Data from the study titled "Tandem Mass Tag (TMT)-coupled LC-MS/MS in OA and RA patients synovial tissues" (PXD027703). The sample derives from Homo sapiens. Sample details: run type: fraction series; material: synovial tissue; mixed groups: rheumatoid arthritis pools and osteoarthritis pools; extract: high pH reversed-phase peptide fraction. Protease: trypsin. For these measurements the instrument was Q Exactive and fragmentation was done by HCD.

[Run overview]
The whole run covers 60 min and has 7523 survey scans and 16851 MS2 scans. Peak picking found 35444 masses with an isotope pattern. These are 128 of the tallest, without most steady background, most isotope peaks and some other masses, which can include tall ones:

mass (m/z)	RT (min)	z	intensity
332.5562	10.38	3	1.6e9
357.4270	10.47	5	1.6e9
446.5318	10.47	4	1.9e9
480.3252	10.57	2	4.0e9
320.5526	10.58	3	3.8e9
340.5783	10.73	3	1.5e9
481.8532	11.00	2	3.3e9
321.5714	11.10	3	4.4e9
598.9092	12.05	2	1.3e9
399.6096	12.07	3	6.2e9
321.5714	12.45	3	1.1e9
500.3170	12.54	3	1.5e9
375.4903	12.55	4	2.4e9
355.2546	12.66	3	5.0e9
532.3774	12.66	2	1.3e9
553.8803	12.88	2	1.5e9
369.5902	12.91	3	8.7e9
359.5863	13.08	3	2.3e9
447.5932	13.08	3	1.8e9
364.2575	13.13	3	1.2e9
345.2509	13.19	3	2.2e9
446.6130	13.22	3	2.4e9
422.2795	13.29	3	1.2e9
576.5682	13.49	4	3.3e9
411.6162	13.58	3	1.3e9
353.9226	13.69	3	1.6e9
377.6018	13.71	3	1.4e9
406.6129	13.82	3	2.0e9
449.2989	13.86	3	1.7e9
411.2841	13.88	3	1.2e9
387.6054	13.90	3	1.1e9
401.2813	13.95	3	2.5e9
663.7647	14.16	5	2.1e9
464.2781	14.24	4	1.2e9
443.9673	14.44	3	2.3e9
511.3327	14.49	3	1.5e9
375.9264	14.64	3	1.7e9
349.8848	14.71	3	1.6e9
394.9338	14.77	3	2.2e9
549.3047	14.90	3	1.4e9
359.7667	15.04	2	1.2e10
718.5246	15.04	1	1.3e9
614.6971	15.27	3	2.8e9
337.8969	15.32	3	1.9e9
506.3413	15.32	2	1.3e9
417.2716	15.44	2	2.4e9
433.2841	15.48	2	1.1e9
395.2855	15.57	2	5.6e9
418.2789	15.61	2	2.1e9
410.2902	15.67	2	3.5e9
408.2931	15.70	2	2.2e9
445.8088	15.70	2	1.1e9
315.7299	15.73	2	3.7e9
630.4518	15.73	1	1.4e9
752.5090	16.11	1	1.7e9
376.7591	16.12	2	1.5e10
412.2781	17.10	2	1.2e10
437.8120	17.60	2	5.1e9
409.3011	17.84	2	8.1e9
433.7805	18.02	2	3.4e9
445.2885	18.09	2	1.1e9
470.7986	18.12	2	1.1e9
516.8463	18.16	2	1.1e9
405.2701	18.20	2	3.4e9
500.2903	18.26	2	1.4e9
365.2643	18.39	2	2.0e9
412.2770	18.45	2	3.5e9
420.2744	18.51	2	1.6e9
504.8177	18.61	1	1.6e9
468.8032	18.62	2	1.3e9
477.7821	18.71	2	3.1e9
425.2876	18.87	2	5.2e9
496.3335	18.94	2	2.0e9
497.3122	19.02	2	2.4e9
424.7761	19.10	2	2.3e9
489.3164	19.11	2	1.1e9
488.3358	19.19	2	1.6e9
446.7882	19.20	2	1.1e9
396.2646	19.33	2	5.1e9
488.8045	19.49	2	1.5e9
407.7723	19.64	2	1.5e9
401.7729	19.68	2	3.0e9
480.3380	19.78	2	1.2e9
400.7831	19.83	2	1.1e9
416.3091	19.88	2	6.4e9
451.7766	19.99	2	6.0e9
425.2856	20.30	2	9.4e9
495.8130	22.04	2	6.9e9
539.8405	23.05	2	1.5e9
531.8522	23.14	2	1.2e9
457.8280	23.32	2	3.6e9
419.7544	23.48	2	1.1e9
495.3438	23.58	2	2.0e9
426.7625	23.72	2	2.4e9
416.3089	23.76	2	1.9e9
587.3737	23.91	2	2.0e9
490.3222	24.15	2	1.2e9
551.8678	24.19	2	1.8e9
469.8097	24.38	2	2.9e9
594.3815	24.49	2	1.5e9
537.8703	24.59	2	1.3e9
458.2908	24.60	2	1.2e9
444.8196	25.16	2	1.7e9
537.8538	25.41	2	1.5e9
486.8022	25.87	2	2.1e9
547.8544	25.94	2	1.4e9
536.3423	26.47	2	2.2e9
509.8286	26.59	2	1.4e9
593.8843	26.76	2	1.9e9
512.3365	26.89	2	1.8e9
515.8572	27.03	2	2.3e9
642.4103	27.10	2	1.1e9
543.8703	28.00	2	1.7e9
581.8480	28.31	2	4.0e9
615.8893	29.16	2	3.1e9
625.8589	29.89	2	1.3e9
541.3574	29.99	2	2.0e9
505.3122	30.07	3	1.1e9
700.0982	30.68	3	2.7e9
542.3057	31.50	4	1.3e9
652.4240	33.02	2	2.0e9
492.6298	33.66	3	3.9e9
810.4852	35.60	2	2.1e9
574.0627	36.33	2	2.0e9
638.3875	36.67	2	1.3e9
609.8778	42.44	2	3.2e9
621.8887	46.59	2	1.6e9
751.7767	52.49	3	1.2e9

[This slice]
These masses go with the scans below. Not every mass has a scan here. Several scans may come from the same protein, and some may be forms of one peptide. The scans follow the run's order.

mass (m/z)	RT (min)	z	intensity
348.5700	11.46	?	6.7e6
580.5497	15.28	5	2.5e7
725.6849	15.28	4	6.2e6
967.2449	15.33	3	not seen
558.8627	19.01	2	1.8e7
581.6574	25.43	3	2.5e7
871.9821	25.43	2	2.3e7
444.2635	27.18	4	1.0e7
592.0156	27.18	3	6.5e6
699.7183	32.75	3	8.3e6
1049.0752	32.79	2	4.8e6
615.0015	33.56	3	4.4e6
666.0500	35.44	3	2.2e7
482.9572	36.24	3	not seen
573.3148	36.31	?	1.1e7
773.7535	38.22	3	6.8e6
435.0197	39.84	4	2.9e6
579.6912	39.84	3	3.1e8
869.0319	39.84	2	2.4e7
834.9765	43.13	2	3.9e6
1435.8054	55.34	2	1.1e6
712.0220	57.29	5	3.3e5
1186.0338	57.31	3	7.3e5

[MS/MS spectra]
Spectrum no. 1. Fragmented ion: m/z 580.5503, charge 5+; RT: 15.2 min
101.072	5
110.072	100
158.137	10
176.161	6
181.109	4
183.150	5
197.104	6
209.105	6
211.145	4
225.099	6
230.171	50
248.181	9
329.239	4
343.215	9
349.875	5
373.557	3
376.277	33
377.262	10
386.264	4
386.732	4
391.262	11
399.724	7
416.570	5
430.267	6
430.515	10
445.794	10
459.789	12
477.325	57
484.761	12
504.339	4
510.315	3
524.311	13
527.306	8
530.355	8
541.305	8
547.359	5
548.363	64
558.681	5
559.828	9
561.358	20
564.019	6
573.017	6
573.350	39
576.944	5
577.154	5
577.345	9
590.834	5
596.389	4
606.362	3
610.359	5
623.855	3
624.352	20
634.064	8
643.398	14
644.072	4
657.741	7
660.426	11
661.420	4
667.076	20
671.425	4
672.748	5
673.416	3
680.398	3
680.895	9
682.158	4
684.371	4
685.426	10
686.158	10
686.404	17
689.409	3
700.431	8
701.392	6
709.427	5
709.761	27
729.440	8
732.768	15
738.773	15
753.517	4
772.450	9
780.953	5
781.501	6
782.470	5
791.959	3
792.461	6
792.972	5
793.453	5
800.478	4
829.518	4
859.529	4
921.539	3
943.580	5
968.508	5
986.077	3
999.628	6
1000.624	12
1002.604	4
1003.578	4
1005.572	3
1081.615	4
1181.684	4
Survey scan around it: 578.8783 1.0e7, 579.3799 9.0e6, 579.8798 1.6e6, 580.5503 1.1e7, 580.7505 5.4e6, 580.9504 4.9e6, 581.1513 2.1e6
First choice: [TMT6plex]-K[TMT6plex]GHHEAEIK[TMT6plex]PLAQSHATK[TMT6plex]
Conf.: likely
Competing matches: [TMT6plex]-K[TMT6plex]GHHEAELK[TMT6plex]PLAQSHATK[TMT6plex] [unlikely]
I/L variants: identical fragment masses.
Identified fragments (first sequence):
101.072  Imm-Q
110.072  Imm-H
181.109  int HA-CO
183.150  int PL-CO
197.104  int SH-CO
209.105  int HA
211.145  int PL
225.099  int SH
230.171  tag ion
343.215  y4²⁺
349.875  b5³⁺
373.557  b6³⁺
376.277  y1
386.732  y5²⁺
391.262  b3²⁺
416.570  b7³⁺
459.789  b4²⁺
477.325  y2
524.311  b5²⁺
530.355  y3-H2O
548.363  y3
559.828  b6²⁺
573.350  b9³⁺
576.944  parent-H2O⁵⁺
624.352  b7²⁺
643.398  b11³⁺
667.076  b12³⁺
680.895  b8²⁺
685.426  y4
709.761  b13³⁺
738.773  b14³⁺
753.517  a3
772.450  y5
859.529  b9²⁺
1181.684  y9

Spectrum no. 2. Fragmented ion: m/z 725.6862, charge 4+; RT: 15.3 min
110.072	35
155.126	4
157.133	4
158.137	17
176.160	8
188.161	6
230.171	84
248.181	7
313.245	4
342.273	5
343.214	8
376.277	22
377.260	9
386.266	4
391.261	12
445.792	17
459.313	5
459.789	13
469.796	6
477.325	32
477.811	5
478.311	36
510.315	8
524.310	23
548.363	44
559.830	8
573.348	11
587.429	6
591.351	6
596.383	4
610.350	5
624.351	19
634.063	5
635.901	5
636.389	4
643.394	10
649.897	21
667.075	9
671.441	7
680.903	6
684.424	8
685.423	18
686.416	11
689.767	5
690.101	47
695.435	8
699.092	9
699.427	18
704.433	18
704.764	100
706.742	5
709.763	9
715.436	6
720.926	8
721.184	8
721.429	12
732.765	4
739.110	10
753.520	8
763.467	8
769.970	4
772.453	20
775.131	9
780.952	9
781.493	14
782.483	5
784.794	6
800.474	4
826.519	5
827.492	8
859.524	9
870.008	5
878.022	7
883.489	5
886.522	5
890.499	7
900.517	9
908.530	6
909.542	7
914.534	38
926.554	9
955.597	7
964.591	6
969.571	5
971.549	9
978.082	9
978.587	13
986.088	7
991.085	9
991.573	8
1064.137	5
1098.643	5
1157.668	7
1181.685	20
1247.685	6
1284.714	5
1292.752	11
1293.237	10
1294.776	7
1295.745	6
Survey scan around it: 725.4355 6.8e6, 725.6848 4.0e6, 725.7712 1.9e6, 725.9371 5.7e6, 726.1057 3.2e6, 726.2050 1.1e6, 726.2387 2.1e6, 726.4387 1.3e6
First choice: [TMT6plex]-K[TMT6plex]GHHEAEIK[TMT6plex]PLAQSHATK[TMT6plex] as its M+1 isotope
Conf.: likely
Competing matches: [TMT6plex]-K[TMT6plex]GHHEAELK[TMT6plex]PLAQSHATK[TMT6plex] as its M+1 isotope [unlikely]
I/L variants: identical fragment masses.
Identified fragments (first sequence):
110.072  Imm-H
230.171  tag ion
343.214  y4²⁺
376.277  y1
391.261  b3²⁺
459.313  y2-H2O
459.789  b4²⁺
477.325  y2
524.310  b5²⁺
548.363  y3
559.830  b6²⁺
573.348  b9³⁺
587.429  b1
591.351  y9²⁺
624.351  b7²⁺
643.394  b11³⁺
667.075  b12³⁺
685.423  y4
706.742  y15³⁺
709.763  b13³⁺
720.926  parent-H2O⁴⁺
721.184  parent-NH3⁴⁺
721.429  parent-NH3⁴⁺ 13C
753.520  a3
769.970  y10²⁺
772.453  y5
826.519  y11²⁺
859.524  b9²⁺
883.489  y6-NH3
900.517  y6
926.554  y13²⁺
955.597  b11-H2O²⁺
964.591  b11²⁺
971.549  y7
991.085  y14²⁺
1064.137  b13²⁺
1098.643  b14-H2O²⁺
1181.685  y9
1247.685  b7

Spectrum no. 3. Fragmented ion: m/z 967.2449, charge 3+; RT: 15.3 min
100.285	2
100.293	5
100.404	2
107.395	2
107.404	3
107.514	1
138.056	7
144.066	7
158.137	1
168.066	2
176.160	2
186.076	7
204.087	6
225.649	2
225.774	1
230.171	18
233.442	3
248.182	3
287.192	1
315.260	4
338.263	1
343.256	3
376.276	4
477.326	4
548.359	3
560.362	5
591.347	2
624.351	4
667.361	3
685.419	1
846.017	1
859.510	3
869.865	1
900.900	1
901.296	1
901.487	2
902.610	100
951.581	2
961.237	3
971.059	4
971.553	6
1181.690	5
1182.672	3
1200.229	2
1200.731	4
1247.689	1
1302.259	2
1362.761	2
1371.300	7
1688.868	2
First choice: [TMT6plex]-K[TMT6plex]GHHEAEIK[TMT6plex]PLAQSHATK[TMT6plex] as its M+1 isotope
Conf.: likely
Competing matches: [TMT6plex]-K[TMT6plex]GHHEAELK[TMT6plex]PLAQSHATK[TMT6plex] as its M+1 isotope [unlikely]
I/L variants: identical fragment masses.
Identified fragments (first sequence):
230.171  tag ion
376.276  y1
477.326  y2
548.359  y3
591.347  y9²⁺
624.351  b7²⁺
685.419  y4
859.510  b9²⁺
961.237  parent-NH3³⁺
971.553  y7
1181.690  y9
1247.689  b7

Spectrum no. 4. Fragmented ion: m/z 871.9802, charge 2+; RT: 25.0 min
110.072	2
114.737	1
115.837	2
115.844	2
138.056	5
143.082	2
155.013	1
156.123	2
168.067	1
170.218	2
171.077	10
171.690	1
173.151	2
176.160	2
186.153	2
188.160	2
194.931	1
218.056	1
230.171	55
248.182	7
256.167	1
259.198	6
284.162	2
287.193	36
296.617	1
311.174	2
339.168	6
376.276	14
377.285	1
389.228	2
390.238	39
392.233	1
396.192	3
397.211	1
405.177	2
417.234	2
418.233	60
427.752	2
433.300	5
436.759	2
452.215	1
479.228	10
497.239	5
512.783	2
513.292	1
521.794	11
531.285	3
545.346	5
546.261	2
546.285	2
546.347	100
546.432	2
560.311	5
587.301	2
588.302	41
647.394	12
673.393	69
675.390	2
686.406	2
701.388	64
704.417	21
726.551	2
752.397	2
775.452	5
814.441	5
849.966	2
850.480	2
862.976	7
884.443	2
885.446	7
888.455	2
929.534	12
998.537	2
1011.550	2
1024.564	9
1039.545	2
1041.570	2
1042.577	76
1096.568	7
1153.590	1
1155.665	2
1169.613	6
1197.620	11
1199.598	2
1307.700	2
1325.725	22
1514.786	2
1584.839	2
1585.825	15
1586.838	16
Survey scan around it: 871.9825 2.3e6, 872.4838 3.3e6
First choice: [TMT6plex]-GMP[Oxidation]GLP[Oxidation]GPAGTP[Oxidation]GK[TMT6plex]
Conf.: probable
Identified fragments:
143.082  int P[Oxidation]G-CO
171.077  int P[Oxidation]G
230.171  tag ion
259.198  a1
284.162  int P[Oxidation]GL
287.193  b1
339.168  int P[Oxidation]GPA
376.276  y1
390.238  a2
396.192  int P[Oxidation]GPAG
397.211  int P[Oxidation]GLP[Oxidation]
418.233  b2
427.752  y7-H2O²⁺
433.300  y2
436.759  y7²⁺
497.239  int P[Oxidation]GPAGT
512.783  y9-H2O²⁺
521.794  y9²⁺
531.285  b3
546.347  y3
560.311  a4
588.302  b4
647.394  y4
673.393  a5
686.406  y5-H2O
701.388  b5
704.417  y5
775.452  y6
814.441  b6
862.976  parent-H2O²⁺
929.534  y8
1011.550  a9
1024.564  y9-H2O
1039.545  b9
1042.577  y9
1096.568  b10
1155.665  y10
1197.620  b11
1325.725  y12

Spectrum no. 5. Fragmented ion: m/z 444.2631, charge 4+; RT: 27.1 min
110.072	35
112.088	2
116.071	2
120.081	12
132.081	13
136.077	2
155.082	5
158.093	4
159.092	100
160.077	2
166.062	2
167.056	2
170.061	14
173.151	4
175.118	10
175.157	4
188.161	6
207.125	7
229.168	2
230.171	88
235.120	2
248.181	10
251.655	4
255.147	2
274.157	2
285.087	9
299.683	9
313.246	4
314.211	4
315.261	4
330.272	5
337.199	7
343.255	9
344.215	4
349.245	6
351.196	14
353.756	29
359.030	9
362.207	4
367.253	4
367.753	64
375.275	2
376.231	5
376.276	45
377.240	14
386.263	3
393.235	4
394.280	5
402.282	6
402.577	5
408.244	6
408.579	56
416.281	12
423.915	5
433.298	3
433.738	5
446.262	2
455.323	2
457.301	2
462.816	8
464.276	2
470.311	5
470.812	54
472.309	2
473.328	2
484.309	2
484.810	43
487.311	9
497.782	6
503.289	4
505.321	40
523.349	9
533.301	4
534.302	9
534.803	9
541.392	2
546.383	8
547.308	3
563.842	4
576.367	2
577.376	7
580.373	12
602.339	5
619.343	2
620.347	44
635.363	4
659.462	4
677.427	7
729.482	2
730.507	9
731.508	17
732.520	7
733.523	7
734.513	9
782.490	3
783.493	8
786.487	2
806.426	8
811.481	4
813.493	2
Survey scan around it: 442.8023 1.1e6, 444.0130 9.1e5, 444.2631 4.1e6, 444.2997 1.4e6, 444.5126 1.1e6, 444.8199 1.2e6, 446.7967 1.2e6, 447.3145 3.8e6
First choice: [TMT6plex]-FK[TMT6plex]PHWDEK[TMT6plex]
Conf.: confident
Identified fragments:
110.072  Imm-H
120.081  Imm-F
159.092  Imm-W
207.125  int PH-CO
230.171  tag ion
235.120  int PH
349.245  a1
367.753  b2²⁺
376.276  y1
377.240  b1
416.281  b3²⁺
423.915  b6³⁺
455.323  int K[TMT6plex]P
484.810  b4²⁺
487.311  y2-H2O
505.321  y2
602.339  y3-H2O
620.347  y3
635.363  b6²⁺
806.426  y4

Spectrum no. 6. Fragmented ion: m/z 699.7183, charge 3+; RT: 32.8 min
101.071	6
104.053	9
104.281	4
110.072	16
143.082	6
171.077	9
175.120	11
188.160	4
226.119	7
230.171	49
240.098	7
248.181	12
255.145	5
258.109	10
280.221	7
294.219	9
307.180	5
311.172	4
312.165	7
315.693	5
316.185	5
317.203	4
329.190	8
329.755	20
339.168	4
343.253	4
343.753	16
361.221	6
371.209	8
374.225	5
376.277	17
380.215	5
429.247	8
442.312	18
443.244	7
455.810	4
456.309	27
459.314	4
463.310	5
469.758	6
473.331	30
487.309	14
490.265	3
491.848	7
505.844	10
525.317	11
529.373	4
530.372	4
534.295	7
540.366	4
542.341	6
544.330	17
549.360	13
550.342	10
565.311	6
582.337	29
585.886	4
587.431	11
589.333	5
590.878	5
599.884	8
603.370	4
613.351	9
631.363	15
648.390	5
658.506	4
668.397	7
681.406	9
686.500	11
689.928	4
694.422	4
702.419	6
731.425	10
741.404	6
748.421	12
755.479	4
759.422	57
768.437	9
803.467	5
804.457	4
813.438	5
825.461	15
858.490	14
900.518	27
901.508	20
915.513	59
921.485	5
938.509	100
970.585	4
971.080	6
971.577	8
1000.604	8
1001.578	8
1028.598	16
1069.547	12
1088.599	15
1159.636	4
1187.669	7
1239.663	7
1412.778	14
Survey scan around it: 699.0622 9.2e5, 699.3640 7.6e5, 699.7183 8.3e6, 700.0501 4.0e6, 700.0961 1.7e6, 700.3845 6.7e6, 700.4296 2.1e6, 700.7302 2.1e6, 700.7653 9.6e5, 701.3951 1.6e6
First choice: [TMT6plex]-SGLGSQVGLMP[Oxidation]GSVGPVGPR
Conf.: confident
Identified fragments:
101.071  Imm-Q
104.053  Imm-M
143.082  int P[Oxidation]G-CO
171.077  int P[Oxidation]G
175.120  y1
230.171  tag ion
240.098  int P[Oxidation]GS-H2O
255.145  y2-NH3
258.109  int P[Oxidation]GS
311.172  int GPVG
312.165  y3-NH3
317.203  b1
374.225  b2
459.314  a3
469.758  y10²⁺
487.309  b3
525.317  y5
544.330  b4
565.311  y6-NH3
582.337  y6
603.370  a5
613.351  b5-H2O
631.363  b5
681.406  y7
731.425  a6
759.422  b6
768.437  y8
825.461  y9
858.490  b7
915.513  b8
921.485  y10-NH3
938.509  y10
1000.604  a9
1028.598  b9
1069.547  y11
1159.636  b10
1239.663  y13

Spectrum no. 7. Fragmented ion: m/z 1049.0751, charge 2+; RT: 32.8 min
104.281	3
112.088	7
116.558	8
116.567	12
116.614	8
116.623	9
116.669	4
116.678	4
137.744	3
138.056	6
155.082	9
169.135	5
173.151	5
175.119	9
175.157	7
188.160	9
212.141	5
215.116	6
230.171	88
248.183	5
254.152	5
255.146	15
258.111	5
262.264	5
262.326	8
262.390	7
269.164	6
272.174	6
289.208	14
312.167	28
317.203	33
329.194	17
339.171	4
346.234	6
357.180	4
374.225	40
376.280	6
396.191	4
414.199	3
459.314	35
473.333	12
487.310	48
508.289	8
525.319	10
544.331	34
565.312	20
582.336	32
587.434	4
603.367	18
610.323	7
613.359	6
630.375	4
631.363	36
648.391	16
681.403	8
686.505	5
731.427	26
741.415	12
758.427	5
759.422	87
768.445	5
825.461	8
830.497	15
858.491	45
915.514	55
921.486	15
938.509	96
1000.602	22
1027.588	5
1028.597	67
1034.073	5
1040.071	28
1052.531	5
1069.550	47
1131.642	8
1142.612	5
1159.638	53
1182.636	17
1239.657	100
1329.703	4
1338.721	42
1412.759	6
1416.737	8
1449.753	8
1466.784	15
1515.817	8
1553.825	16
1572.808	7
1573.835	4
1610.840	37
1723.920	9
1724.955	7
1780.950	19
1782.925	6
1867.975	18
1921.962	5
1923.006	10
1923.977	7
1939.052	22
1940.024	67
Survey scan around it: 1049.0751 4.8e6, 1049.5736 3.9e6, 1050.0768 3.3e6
The same neutral mass as scan 6, in a different charge state and at about the same time. The peaks in common include scan 6's y5, y6, y7, y8, y9, y10, y11 and y13.
First choice: [TMT6plex]-SGLGSQVGLMP[Oxidation]GSVGPVGPR
Conf.: confident
Identified fragments:
112.088  Imm-R-NH3
155.082  int GP
175.119  y1
230.171  tag ion
254.152  int VGP
255.146  y2-NH3
258.111  int P[Oxidation]GS
272.174  y2
289.208  a1
312.167  y3-NH3
317.203  b1
329.194  y3
346.234  a2
357.180  int P[Oxidation]GSV
374.225  b2
414.199  int P[Oxidation]GSVG
459.314  a3
487.310  b3
508.289  y5-NH3
525.319  y5
544.331  b4
565.312  y6-NH3
582.336  y6
603.367  a5
613.359  b5-H2O
631.363  b5
681.403  y7
731.427  a6
741.415  b6-H2O
759.422  b6
768.445  y8
825.461  y9
830.497  a7
858.491  b7
915.514  b8
921.486  y10-NH3
938.509  y10
1000.602  a9
1028.597  b9
1040.071  parent-H2O²⁺
1052.531  y11-NH3
1069.550  y11
1131.642  a10
1142.612  b10-NH3
1159.638  b10
1182.636  y12
1239.657  y13
1329.703  b12
1338.721  y14
1416.737  b13
1449.753  y15-NH3
1466.784  y15
1515.817  b14
1553.825  y16
1610.840  y17
1723.920  y18
1780.950  y19

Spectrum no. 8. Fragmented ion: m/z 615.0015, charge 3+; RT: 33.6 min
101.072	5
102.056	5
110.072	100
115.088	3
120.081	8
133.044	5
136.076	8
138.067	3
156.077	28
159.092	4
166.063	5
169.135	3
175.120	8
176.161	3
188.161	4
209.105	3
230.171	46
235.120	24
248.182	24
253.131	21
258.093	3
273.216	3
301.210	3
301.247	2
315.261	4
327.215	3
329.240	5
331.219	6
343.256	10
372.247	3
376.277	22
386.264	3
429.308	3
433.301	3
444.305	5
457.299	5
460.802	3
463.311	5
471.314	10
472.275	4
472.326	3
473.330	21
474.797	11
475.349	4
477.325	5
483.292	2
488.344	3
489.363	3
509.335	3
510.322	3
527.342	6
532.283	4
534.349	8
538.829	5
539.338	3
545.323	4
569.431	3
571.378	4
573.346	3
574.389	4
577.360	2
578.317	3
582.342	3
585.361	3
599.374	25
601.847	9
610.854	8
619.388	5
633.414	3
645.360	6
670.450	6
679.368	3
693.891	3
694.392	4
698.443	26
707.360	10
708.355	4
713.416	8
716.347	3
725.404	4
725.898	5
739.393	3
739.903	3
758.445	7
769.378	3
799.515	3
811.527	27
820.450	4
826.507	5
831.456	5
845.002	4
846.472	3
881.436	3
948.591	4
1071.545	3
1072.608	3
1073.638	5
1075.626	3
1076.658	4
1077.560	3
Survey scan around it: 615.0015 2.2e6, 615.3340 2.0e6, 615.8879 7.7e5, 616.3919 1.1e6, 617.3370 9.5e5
First choice: [TMT6plex]-LQQVLHAGSGPC[Carbamidomethyl]LPH
Conf.: confident
Identified fragments:
101.072  Imm-Q
110.072  Imm-H
133.044  Imm-C(cam)
138.067  y1-H2O
156.077  y1
209.105  int HA
230.171  tag ion
235.120  y2-H2O
253.131  y2
258.093  int PC[Carbamidomethyl]
315.261  a1
343.256  b1
471.314  b2
474.797  b6²⁺
538.829  b8²⁺
571.378  a3
582.342  b9²⁺
599.374  b3
601.847  b10-H2O²⁺
610.854  b10²⁺
670.450  a4
698.443  b4
739.393  b12²⁺
811.527  b5
948.591  b6

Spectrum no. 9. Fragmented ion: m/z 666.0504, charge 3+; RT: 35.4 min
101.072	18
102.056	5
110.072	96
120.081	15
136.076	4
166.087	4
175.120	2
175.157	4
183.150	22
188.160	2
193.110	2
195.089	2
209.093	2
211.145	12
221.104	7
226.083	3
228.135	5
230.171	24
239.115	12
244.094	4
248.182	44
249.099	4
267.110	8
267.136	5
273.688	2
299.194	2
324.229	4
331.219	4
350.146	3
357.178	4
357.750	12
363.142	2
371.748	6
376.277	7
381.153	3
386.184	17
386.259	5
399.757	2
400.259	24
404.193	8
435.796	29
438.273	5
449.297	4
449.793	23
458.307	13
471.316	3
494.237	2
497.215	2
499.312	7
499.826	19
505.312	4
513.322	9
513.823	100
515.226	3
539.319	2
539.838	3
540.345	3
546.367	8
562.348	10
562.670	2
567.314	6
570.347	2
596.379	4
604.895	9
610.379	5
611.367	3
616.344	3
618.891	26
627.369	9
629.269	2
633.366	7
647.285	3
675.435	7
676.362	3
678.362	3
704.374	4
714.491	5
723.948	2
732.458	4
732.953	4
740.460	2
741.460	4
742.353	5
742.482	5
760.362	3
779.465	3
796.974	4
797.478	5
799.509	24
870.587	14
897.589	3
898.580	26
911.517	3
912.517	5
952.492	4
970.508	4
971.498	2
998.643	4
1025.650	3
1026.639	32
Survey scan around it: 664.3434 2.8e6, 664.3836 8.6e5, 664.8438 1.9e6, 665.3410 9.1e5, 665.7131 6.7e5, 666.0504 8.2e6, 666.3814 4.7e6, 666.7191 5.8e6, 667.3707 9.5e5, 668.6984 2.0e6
First choice: unidentified

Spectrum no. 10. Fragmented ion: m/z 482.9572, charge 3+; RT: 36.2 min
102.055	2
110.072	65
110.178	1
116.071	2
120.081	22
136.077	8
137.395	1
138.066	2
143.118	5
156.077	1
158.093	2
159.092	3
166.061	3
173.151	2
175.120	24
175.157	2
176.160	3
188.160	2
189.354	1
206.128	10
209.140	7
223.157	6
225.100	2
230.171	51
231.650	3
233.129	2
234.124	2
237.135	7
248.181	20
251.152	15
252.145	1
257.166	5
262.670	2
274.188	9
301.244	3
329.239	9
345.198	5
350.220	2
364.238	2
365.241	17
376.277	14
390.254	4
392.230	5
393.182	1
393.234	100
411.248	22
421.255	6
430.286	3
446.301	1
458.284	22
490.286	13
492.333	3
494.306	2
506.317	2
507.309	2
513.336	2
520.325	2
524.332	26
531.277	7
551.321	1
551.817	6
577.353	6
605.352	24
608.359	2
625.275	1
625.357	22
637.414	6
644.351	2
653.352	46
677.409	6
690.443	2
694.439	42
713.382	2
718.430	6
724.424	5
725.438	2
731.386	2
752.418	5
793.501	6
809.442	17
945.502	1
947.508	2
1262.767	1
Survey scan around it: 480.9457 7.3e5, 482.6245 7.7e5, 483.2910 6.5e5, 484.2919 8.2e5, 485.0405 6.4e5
First choice: unknown

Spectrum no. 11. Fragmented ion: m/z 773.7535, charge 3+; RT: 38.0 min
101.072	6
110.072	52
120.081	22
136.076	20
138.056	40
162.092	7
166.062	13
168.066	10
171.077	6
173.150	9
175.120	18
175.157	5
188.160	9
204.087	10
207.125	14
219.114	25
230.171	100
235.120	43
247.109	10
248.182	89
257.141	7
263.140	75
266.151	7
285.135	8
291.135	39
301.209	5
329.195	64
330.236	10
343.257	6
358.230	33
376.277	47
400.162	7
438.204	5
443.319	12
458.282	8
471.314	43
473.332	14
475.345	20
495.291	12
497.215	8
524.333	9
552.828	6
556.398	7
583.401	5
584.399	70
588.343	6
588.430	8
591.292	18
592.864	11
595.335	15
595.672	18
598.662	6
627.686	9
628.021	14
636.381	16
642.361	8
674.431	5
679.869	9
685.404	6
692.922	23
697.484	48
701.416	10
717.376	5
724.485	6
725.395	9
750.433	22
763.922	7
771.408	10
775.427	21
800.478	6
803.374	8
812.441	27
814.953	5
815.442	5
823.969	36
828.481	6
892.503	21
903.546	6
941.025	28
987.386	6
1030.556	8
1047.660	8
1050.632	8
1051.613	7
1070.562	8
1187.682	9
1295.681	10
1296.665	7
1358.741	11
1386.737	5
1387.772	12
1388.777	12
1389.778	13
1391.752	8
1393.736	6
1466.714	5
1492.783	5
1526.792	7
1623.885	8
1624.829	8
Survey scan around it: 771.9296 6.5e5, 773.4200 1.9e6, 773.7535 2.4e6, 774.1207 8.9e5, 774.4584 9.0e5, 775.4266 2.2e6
First choice: no peptide assigned

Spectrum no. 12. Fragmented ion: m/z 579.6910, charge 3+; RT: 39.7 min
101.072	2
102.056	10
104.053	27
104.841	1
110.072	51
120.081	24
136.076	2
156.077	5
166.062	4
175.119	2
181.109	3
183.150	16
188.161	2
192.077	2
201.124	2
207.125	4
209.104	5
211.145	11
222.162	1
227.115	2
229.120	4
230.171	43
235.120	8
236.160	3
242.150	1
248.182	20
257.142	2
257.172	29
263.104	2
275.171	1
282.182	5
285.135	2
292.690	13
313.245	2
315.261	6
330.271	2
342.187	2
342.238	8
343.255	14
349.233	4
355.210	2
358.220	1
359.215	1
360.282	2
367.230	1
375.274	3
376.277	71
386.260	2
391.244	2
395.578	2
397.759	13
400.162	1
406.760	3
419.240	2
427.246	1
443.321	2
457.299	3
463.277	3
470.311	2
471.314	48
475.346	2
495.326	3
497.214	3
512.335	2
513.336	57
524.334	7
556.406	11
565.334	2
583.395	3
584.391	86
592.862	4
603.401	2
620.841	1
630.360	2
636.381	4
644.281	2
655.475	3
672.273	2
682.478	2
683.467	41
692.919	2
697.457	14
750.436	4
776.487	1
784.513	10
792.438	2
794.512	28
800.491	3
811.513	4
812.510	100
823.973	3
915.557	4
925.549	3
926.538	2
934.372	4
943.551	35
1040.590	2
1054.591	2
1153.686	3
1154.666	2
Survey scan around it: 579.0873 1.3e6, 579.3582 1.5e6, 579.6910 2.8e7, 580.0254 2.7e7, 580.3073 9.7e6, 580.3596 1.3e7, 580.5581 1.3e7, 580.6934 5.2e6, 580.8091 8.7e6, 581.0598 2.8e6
First choice: [TMT6plex]-LQIVEMPLAHK[TMT6plex]
Conf.: confident
Identified fragments:
101.072  Imm-Q
102.056  Imm-E
104.053  Imm-M
110.072  Imm-H
181.109  int AH-CO
183.150  int PL-CO
201.124  int VE-CO
209.104  int AH
211.145  int PL
229.120  int VE
230.171  tag ion
242.150  int QI
257.172  y2²⁺
282.182  int PLA
292.690  y3²⁺
315.261  a1
342.187  int MPL
343.255  b1
349.233  y4²⁺
376.277  y1
397.759  y5²⁺
419.240  int PLAH
443.321  a2
463.277  y6²⁺
471.314  b2
495.326  y2-H2O
513.336  y2
556.406  a3
655.475  a4
683.467  b4
697.457  y4
784.513  a5
794.512  y5
812.510  b5
915.557  a6
925.549  y6
943.551  b6
1054.591  y7
1153.686  b8

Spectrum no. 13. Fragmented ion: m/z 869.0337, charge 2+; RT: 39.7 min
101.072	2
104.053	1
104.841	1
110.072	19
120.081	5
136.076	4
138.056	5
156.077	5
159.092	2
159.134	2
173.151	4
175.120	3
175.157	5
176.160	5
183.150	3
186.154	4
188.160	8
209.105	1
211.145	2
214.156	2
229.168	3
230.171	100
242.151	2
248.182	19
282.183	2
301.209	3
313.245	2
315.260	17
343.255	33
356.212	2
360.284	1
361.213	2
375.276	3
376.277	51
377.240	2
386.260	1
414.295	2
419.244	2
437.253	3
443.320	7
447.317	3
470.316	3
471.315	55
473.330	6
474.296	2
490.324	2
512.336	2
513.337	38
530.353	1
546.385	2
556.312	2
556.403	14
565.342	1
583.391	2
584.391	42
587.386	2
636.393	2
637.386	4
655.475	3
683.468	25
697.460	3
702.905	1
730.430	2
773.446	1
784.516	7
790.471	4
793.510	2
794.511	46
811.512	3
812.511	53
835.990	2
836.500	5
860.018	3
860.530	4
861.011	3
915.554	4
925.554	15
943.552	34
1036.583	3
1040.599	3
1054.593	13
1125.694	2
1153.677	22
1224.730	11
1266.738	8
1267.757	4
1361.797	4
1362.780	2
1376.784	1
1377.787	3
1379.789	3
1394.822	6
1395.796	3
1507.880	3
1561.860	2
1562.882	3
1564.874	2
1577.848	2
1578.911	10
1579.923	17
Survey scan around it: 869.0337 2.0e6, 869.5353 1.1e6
The same neutral mass as scan 12, at another charge and at about the same time. The peaks in common include that scan's b6, b8, y1, y2, y4, y5, y6 and y7.
First choice: [TMT6plex]-LQIVEMPLAHK[TMT6plex]
Conf.: confident
Identified fragments:
101.072  Imm-Q
104.053  Imm-M
110.072  Imm-H
183.150  int PL-CO
209.105  int AH
211.145  int PL
214.156  int QI-CO
230.171  tag ion
242.151  int QI
282.183  int PLA
315.260  a1
343.255  b1
376.277  y1
419.244  int PLAH
443.320  a2
471.315  b2
513.337  y2
556.403  a3
655.475  a4
683.468  b4
697.460  y4
784.516  a5
794.511  y5
812.511  b5
860.018  parent-H2O²⁺
915.554  a6
925.554  y6
943.552  b6
1036.583  y7-H2O
1040.599  b7
1054.593  y7
1125.694  a8
1153.677  b8
1224.730  b9
1266.738  y9
1361.797  b10
1376.784  y10-H2O
1377.787  y10-NH3
1394.822  y10

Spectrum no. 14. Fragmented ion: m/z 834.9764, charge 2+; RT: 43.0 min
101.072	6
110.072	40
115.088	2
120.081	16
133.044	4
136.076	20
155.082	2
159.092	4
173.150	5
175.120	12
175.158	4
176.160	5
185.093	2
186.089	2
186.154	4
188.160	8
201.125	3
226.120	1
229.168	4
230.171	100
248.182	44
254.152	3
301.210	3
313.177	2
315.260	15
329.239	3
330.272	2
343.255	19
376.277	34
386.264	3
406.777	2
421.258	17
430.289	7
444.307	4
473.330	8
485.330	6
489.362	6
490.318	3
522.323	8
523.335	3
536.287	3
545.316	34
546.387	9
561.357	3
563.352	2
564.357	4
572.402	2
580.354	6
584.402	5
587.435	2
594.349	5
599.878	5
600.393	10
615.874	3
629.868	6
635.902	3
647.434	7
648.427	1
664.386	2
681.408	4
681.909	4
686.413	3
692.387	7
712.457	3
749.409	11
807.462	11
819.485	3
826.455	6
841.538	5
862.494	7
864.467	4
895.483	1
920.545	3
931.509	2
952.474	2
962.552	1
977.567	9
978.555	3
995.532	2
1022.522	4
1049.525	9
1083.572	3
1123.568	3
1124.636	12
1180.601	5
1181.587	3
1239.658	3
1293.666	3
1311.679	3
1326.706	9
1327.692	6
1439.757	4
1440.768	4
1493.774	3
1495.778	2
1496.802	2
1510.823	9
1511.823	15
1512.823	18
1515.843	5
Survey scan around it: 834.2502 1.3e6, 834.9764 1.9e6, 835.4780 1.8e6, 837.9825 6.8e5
First choice: [TMT6plex]-LSDFGLC[Carbamidomethyl]TGLK[TMT6plex]
Conf.: confident
Identified fragments:
120.081  Imm-F
133.044  Imm-C(cam)
230.171  tag ion
315.260  a1
343.255  b1
376.277  y1
430.289  b2
489.362  y2
545.316  b3
546.387  y3
647.434  y4
664.386  a4
692.387  b4
749.409  b5
807.462  y5
826.455  parent-NH3²⁺
862.494  b6
920.545  y6
977.567  y7
1022.522  b7
1123.568  b8
1124.636  y8
1180.601  b9
1239.658  y9
1293.666  b10
1326.706  y10

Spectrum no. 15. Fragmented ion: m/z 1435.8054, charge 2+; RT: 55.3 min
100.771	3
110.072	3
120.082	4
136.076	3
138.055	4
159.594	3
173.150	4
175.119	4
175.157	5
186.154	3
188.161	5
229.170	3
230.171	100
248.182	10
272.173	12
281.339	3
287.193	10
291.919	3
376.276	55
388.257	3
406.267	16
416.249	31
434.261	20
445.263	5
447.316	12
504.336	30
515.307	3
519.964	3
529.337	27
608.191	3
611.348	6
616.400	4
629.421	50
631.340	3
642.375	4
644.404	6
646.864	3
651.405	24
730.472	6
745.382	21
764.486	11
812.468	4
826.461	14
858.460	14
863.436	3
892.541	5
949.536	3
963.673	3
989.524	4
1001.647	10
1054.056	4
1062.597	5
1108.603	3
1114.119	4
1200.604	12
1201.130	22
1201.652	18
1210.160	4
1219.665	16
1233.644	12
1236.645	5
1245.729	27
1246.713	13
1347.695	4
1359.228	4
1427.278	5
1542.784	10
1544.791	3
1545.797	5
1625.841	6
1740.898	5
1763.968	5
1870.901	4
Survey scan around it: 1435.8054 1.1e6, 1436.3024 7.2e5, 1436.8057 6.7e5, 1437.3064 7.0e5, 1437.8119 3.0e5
First choice: [TMT6plex]-GFPIK[TMT6plex]EDFLEQSEQLFGAK[TMT6plex]
Conf.: confident
Identified fragments:
120.082  Imm-F
230.171  tag ion
287.193  b1
376.276  y1
406.267  a2
416.249  b2-H2O
434.261  b2
447.316  y2
504.336  y3
616.400  a4
644.404  b4
651.405  y4
764.486  y5
812.468  int PIK[TMT6plex]ED
892.541  y6
1001.647  b5
1054.056  b14²⁺
1108.603  y8
1114.119  y15²⁺
1210.160  y17-H2O²⁺
1219.665  y9-NH3
1245.729  b7
1347.695  y10-H2O
1427.278  parent-NH3²⁺
1625.841  y12
1740.898  y13

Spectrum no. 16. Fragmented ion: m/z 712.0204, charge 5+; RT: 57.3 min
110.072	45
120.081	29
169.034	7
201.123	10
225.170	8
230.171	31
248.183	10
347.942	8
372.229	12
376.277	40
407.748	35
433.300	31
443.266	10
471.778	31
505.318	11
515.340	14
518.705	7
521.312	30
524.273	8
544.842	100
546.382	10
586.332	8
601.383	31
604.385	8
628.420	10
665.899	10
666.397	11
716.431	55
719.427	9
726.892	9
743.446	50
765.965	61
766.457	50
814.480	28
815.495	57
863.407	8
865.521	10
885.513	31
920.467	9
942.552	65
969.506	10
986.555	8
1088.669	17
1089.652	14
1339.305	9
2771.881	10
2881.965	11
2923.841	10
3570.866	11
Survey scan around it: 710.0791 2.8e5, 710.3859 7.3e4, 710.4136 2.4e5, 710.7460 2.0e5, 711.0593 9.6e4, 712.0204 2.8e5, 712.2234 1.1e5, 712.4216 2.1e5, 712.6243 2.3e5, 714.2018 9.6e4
First choice: [TMT6plex]-TALLDAAGVASLLTTAEVVVTEIPK[TMT6plex]EEK[TMT6plex]
Conf.: confident
Identified fragments:
201.123  int SL
230.171  tag ion
376.277  y1
505.318  y2
515.340  b3
544.842  y5²⁺
601.383  y6²⁺
628.420  b4
665.899  y7²⁺
666.397  y7²⁺ 13C
716.431  y8²⁺
743.446  b5
765.965  y9²⁺
814.480  b6
815.495  y10²⁺
885.513  b7
942.552  b8
1088.669  y5

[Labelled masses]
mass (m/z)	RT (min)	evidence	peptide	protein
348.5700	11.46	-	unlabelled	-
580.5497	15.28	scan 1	[TMT6plex]-K[TMT6plex]GHHEAEIK[TMT6plex]PLAQSHATK[TMT6plex] (I or L uncertain)	MB
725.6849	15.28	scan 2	[TMT6plex]-K[TMT6plex]GHHEAEIK[TMT6plex]PLAQSHATK[TMT6plex] as its M+1 isotope (I or L uncertain)	MB
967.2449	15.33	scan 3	[TMT6plex]-K[TMT6plex]GHHEAEIK[TMT6plex]PLAQSHATK[TMT6plex] as its M+1 isotope (I or L uncertain)	MB
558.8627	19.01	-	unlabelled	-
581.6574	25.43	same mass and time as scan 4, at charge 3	[TMT6plex]-GMP[Oxidation]GLP[Oxidation]GPAGTP[Oxidation]GK[TMT6plex]	COL5A2
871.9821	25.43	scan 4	[TMT6plex]-GMP[Oxidation]GLP[Oxidation]GPAGTP[Oxidation]GK[TMT6plex]	COL5A2
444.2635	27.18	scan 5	[TMT6plex]-FK[TMT6plex]PHWDEK[TMT6plex]	SERPINH1
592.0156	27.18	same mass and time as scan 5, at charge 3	[TMT6plex]-FK[TMT6plex]PHWDEK[TMT6plex]	SERPINH1
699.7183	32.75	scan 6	[TMT6plex]-SGLGSQVGLMP[Oxidation]GSVGPVGPR	COL5A2
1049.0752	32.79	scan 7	[TMT6plex]-SGLGSQVGLMP[Oxidation]GSVGPVGPR	COL5A2
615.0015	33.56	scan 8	[TMT6plex]-LQQVLHAGSGPC[Carbamidomethyl]LPH	SERPINF2
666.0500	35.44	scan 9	unlabelled	-
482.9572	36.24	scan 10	unlabelled	-
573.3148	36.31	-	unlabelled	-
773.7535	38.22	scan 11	unlabelled	-
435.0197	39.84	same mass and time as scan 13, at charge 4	[TMT6plex]-LQIVEMPLAHK[TMT6plex]	SERPINH1
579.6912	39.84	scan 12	[TMT6plex]-LQIVEMPLAHK[TMT6plex]	SERPINH1
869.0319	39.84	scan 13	[TMT6plex]-LQIVEMPLAHK[TMT6plex]	SERPINH1
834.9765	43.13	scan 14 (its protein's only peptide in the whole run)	[TMT6plex]-LSDFGLC[Carbamidomethyl]TGLK[TMT6plex]	STK38 (or a close relative) (rests on one peptide)
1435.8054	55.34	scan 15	[TMT6plex]-GFPIK[TMT6plex]EDFLEQSEQLFGAK[TMT6plex]	SERPINF2
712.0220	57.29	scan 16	[TMT6plex]-TALLDAAGVASLLTTAEVVVTEIPK[TMT6plex]EEK[TMT6plex]	HSPD1
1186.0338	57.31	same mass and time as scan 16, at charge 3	[TMT6plex]-TALLDAAGVASLLTTAEVVVTEIPK[TMT6plex]EEK[TMT6plex]	HSPD1

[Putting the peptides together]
- Scans 4, 6 and 7: 2 peptides of Collagen alpha-2(V) chain (COL5A2, P05997). These scans cover residues 202-221 and 1005-1018 of its 1499 residues.
- Scans 5, 12 and 13: 2 peptides of Serpin H1 (SERPINH1, P50454). These scans cover residues 206-213 and 253-263 of its 418 residues.
- Scans 8 and 15: 2 peptides of Alpha-2-antiplasmin (SERPINF2, P08697). These scans cover residues 132-146 and 171-189 of its 491 residues.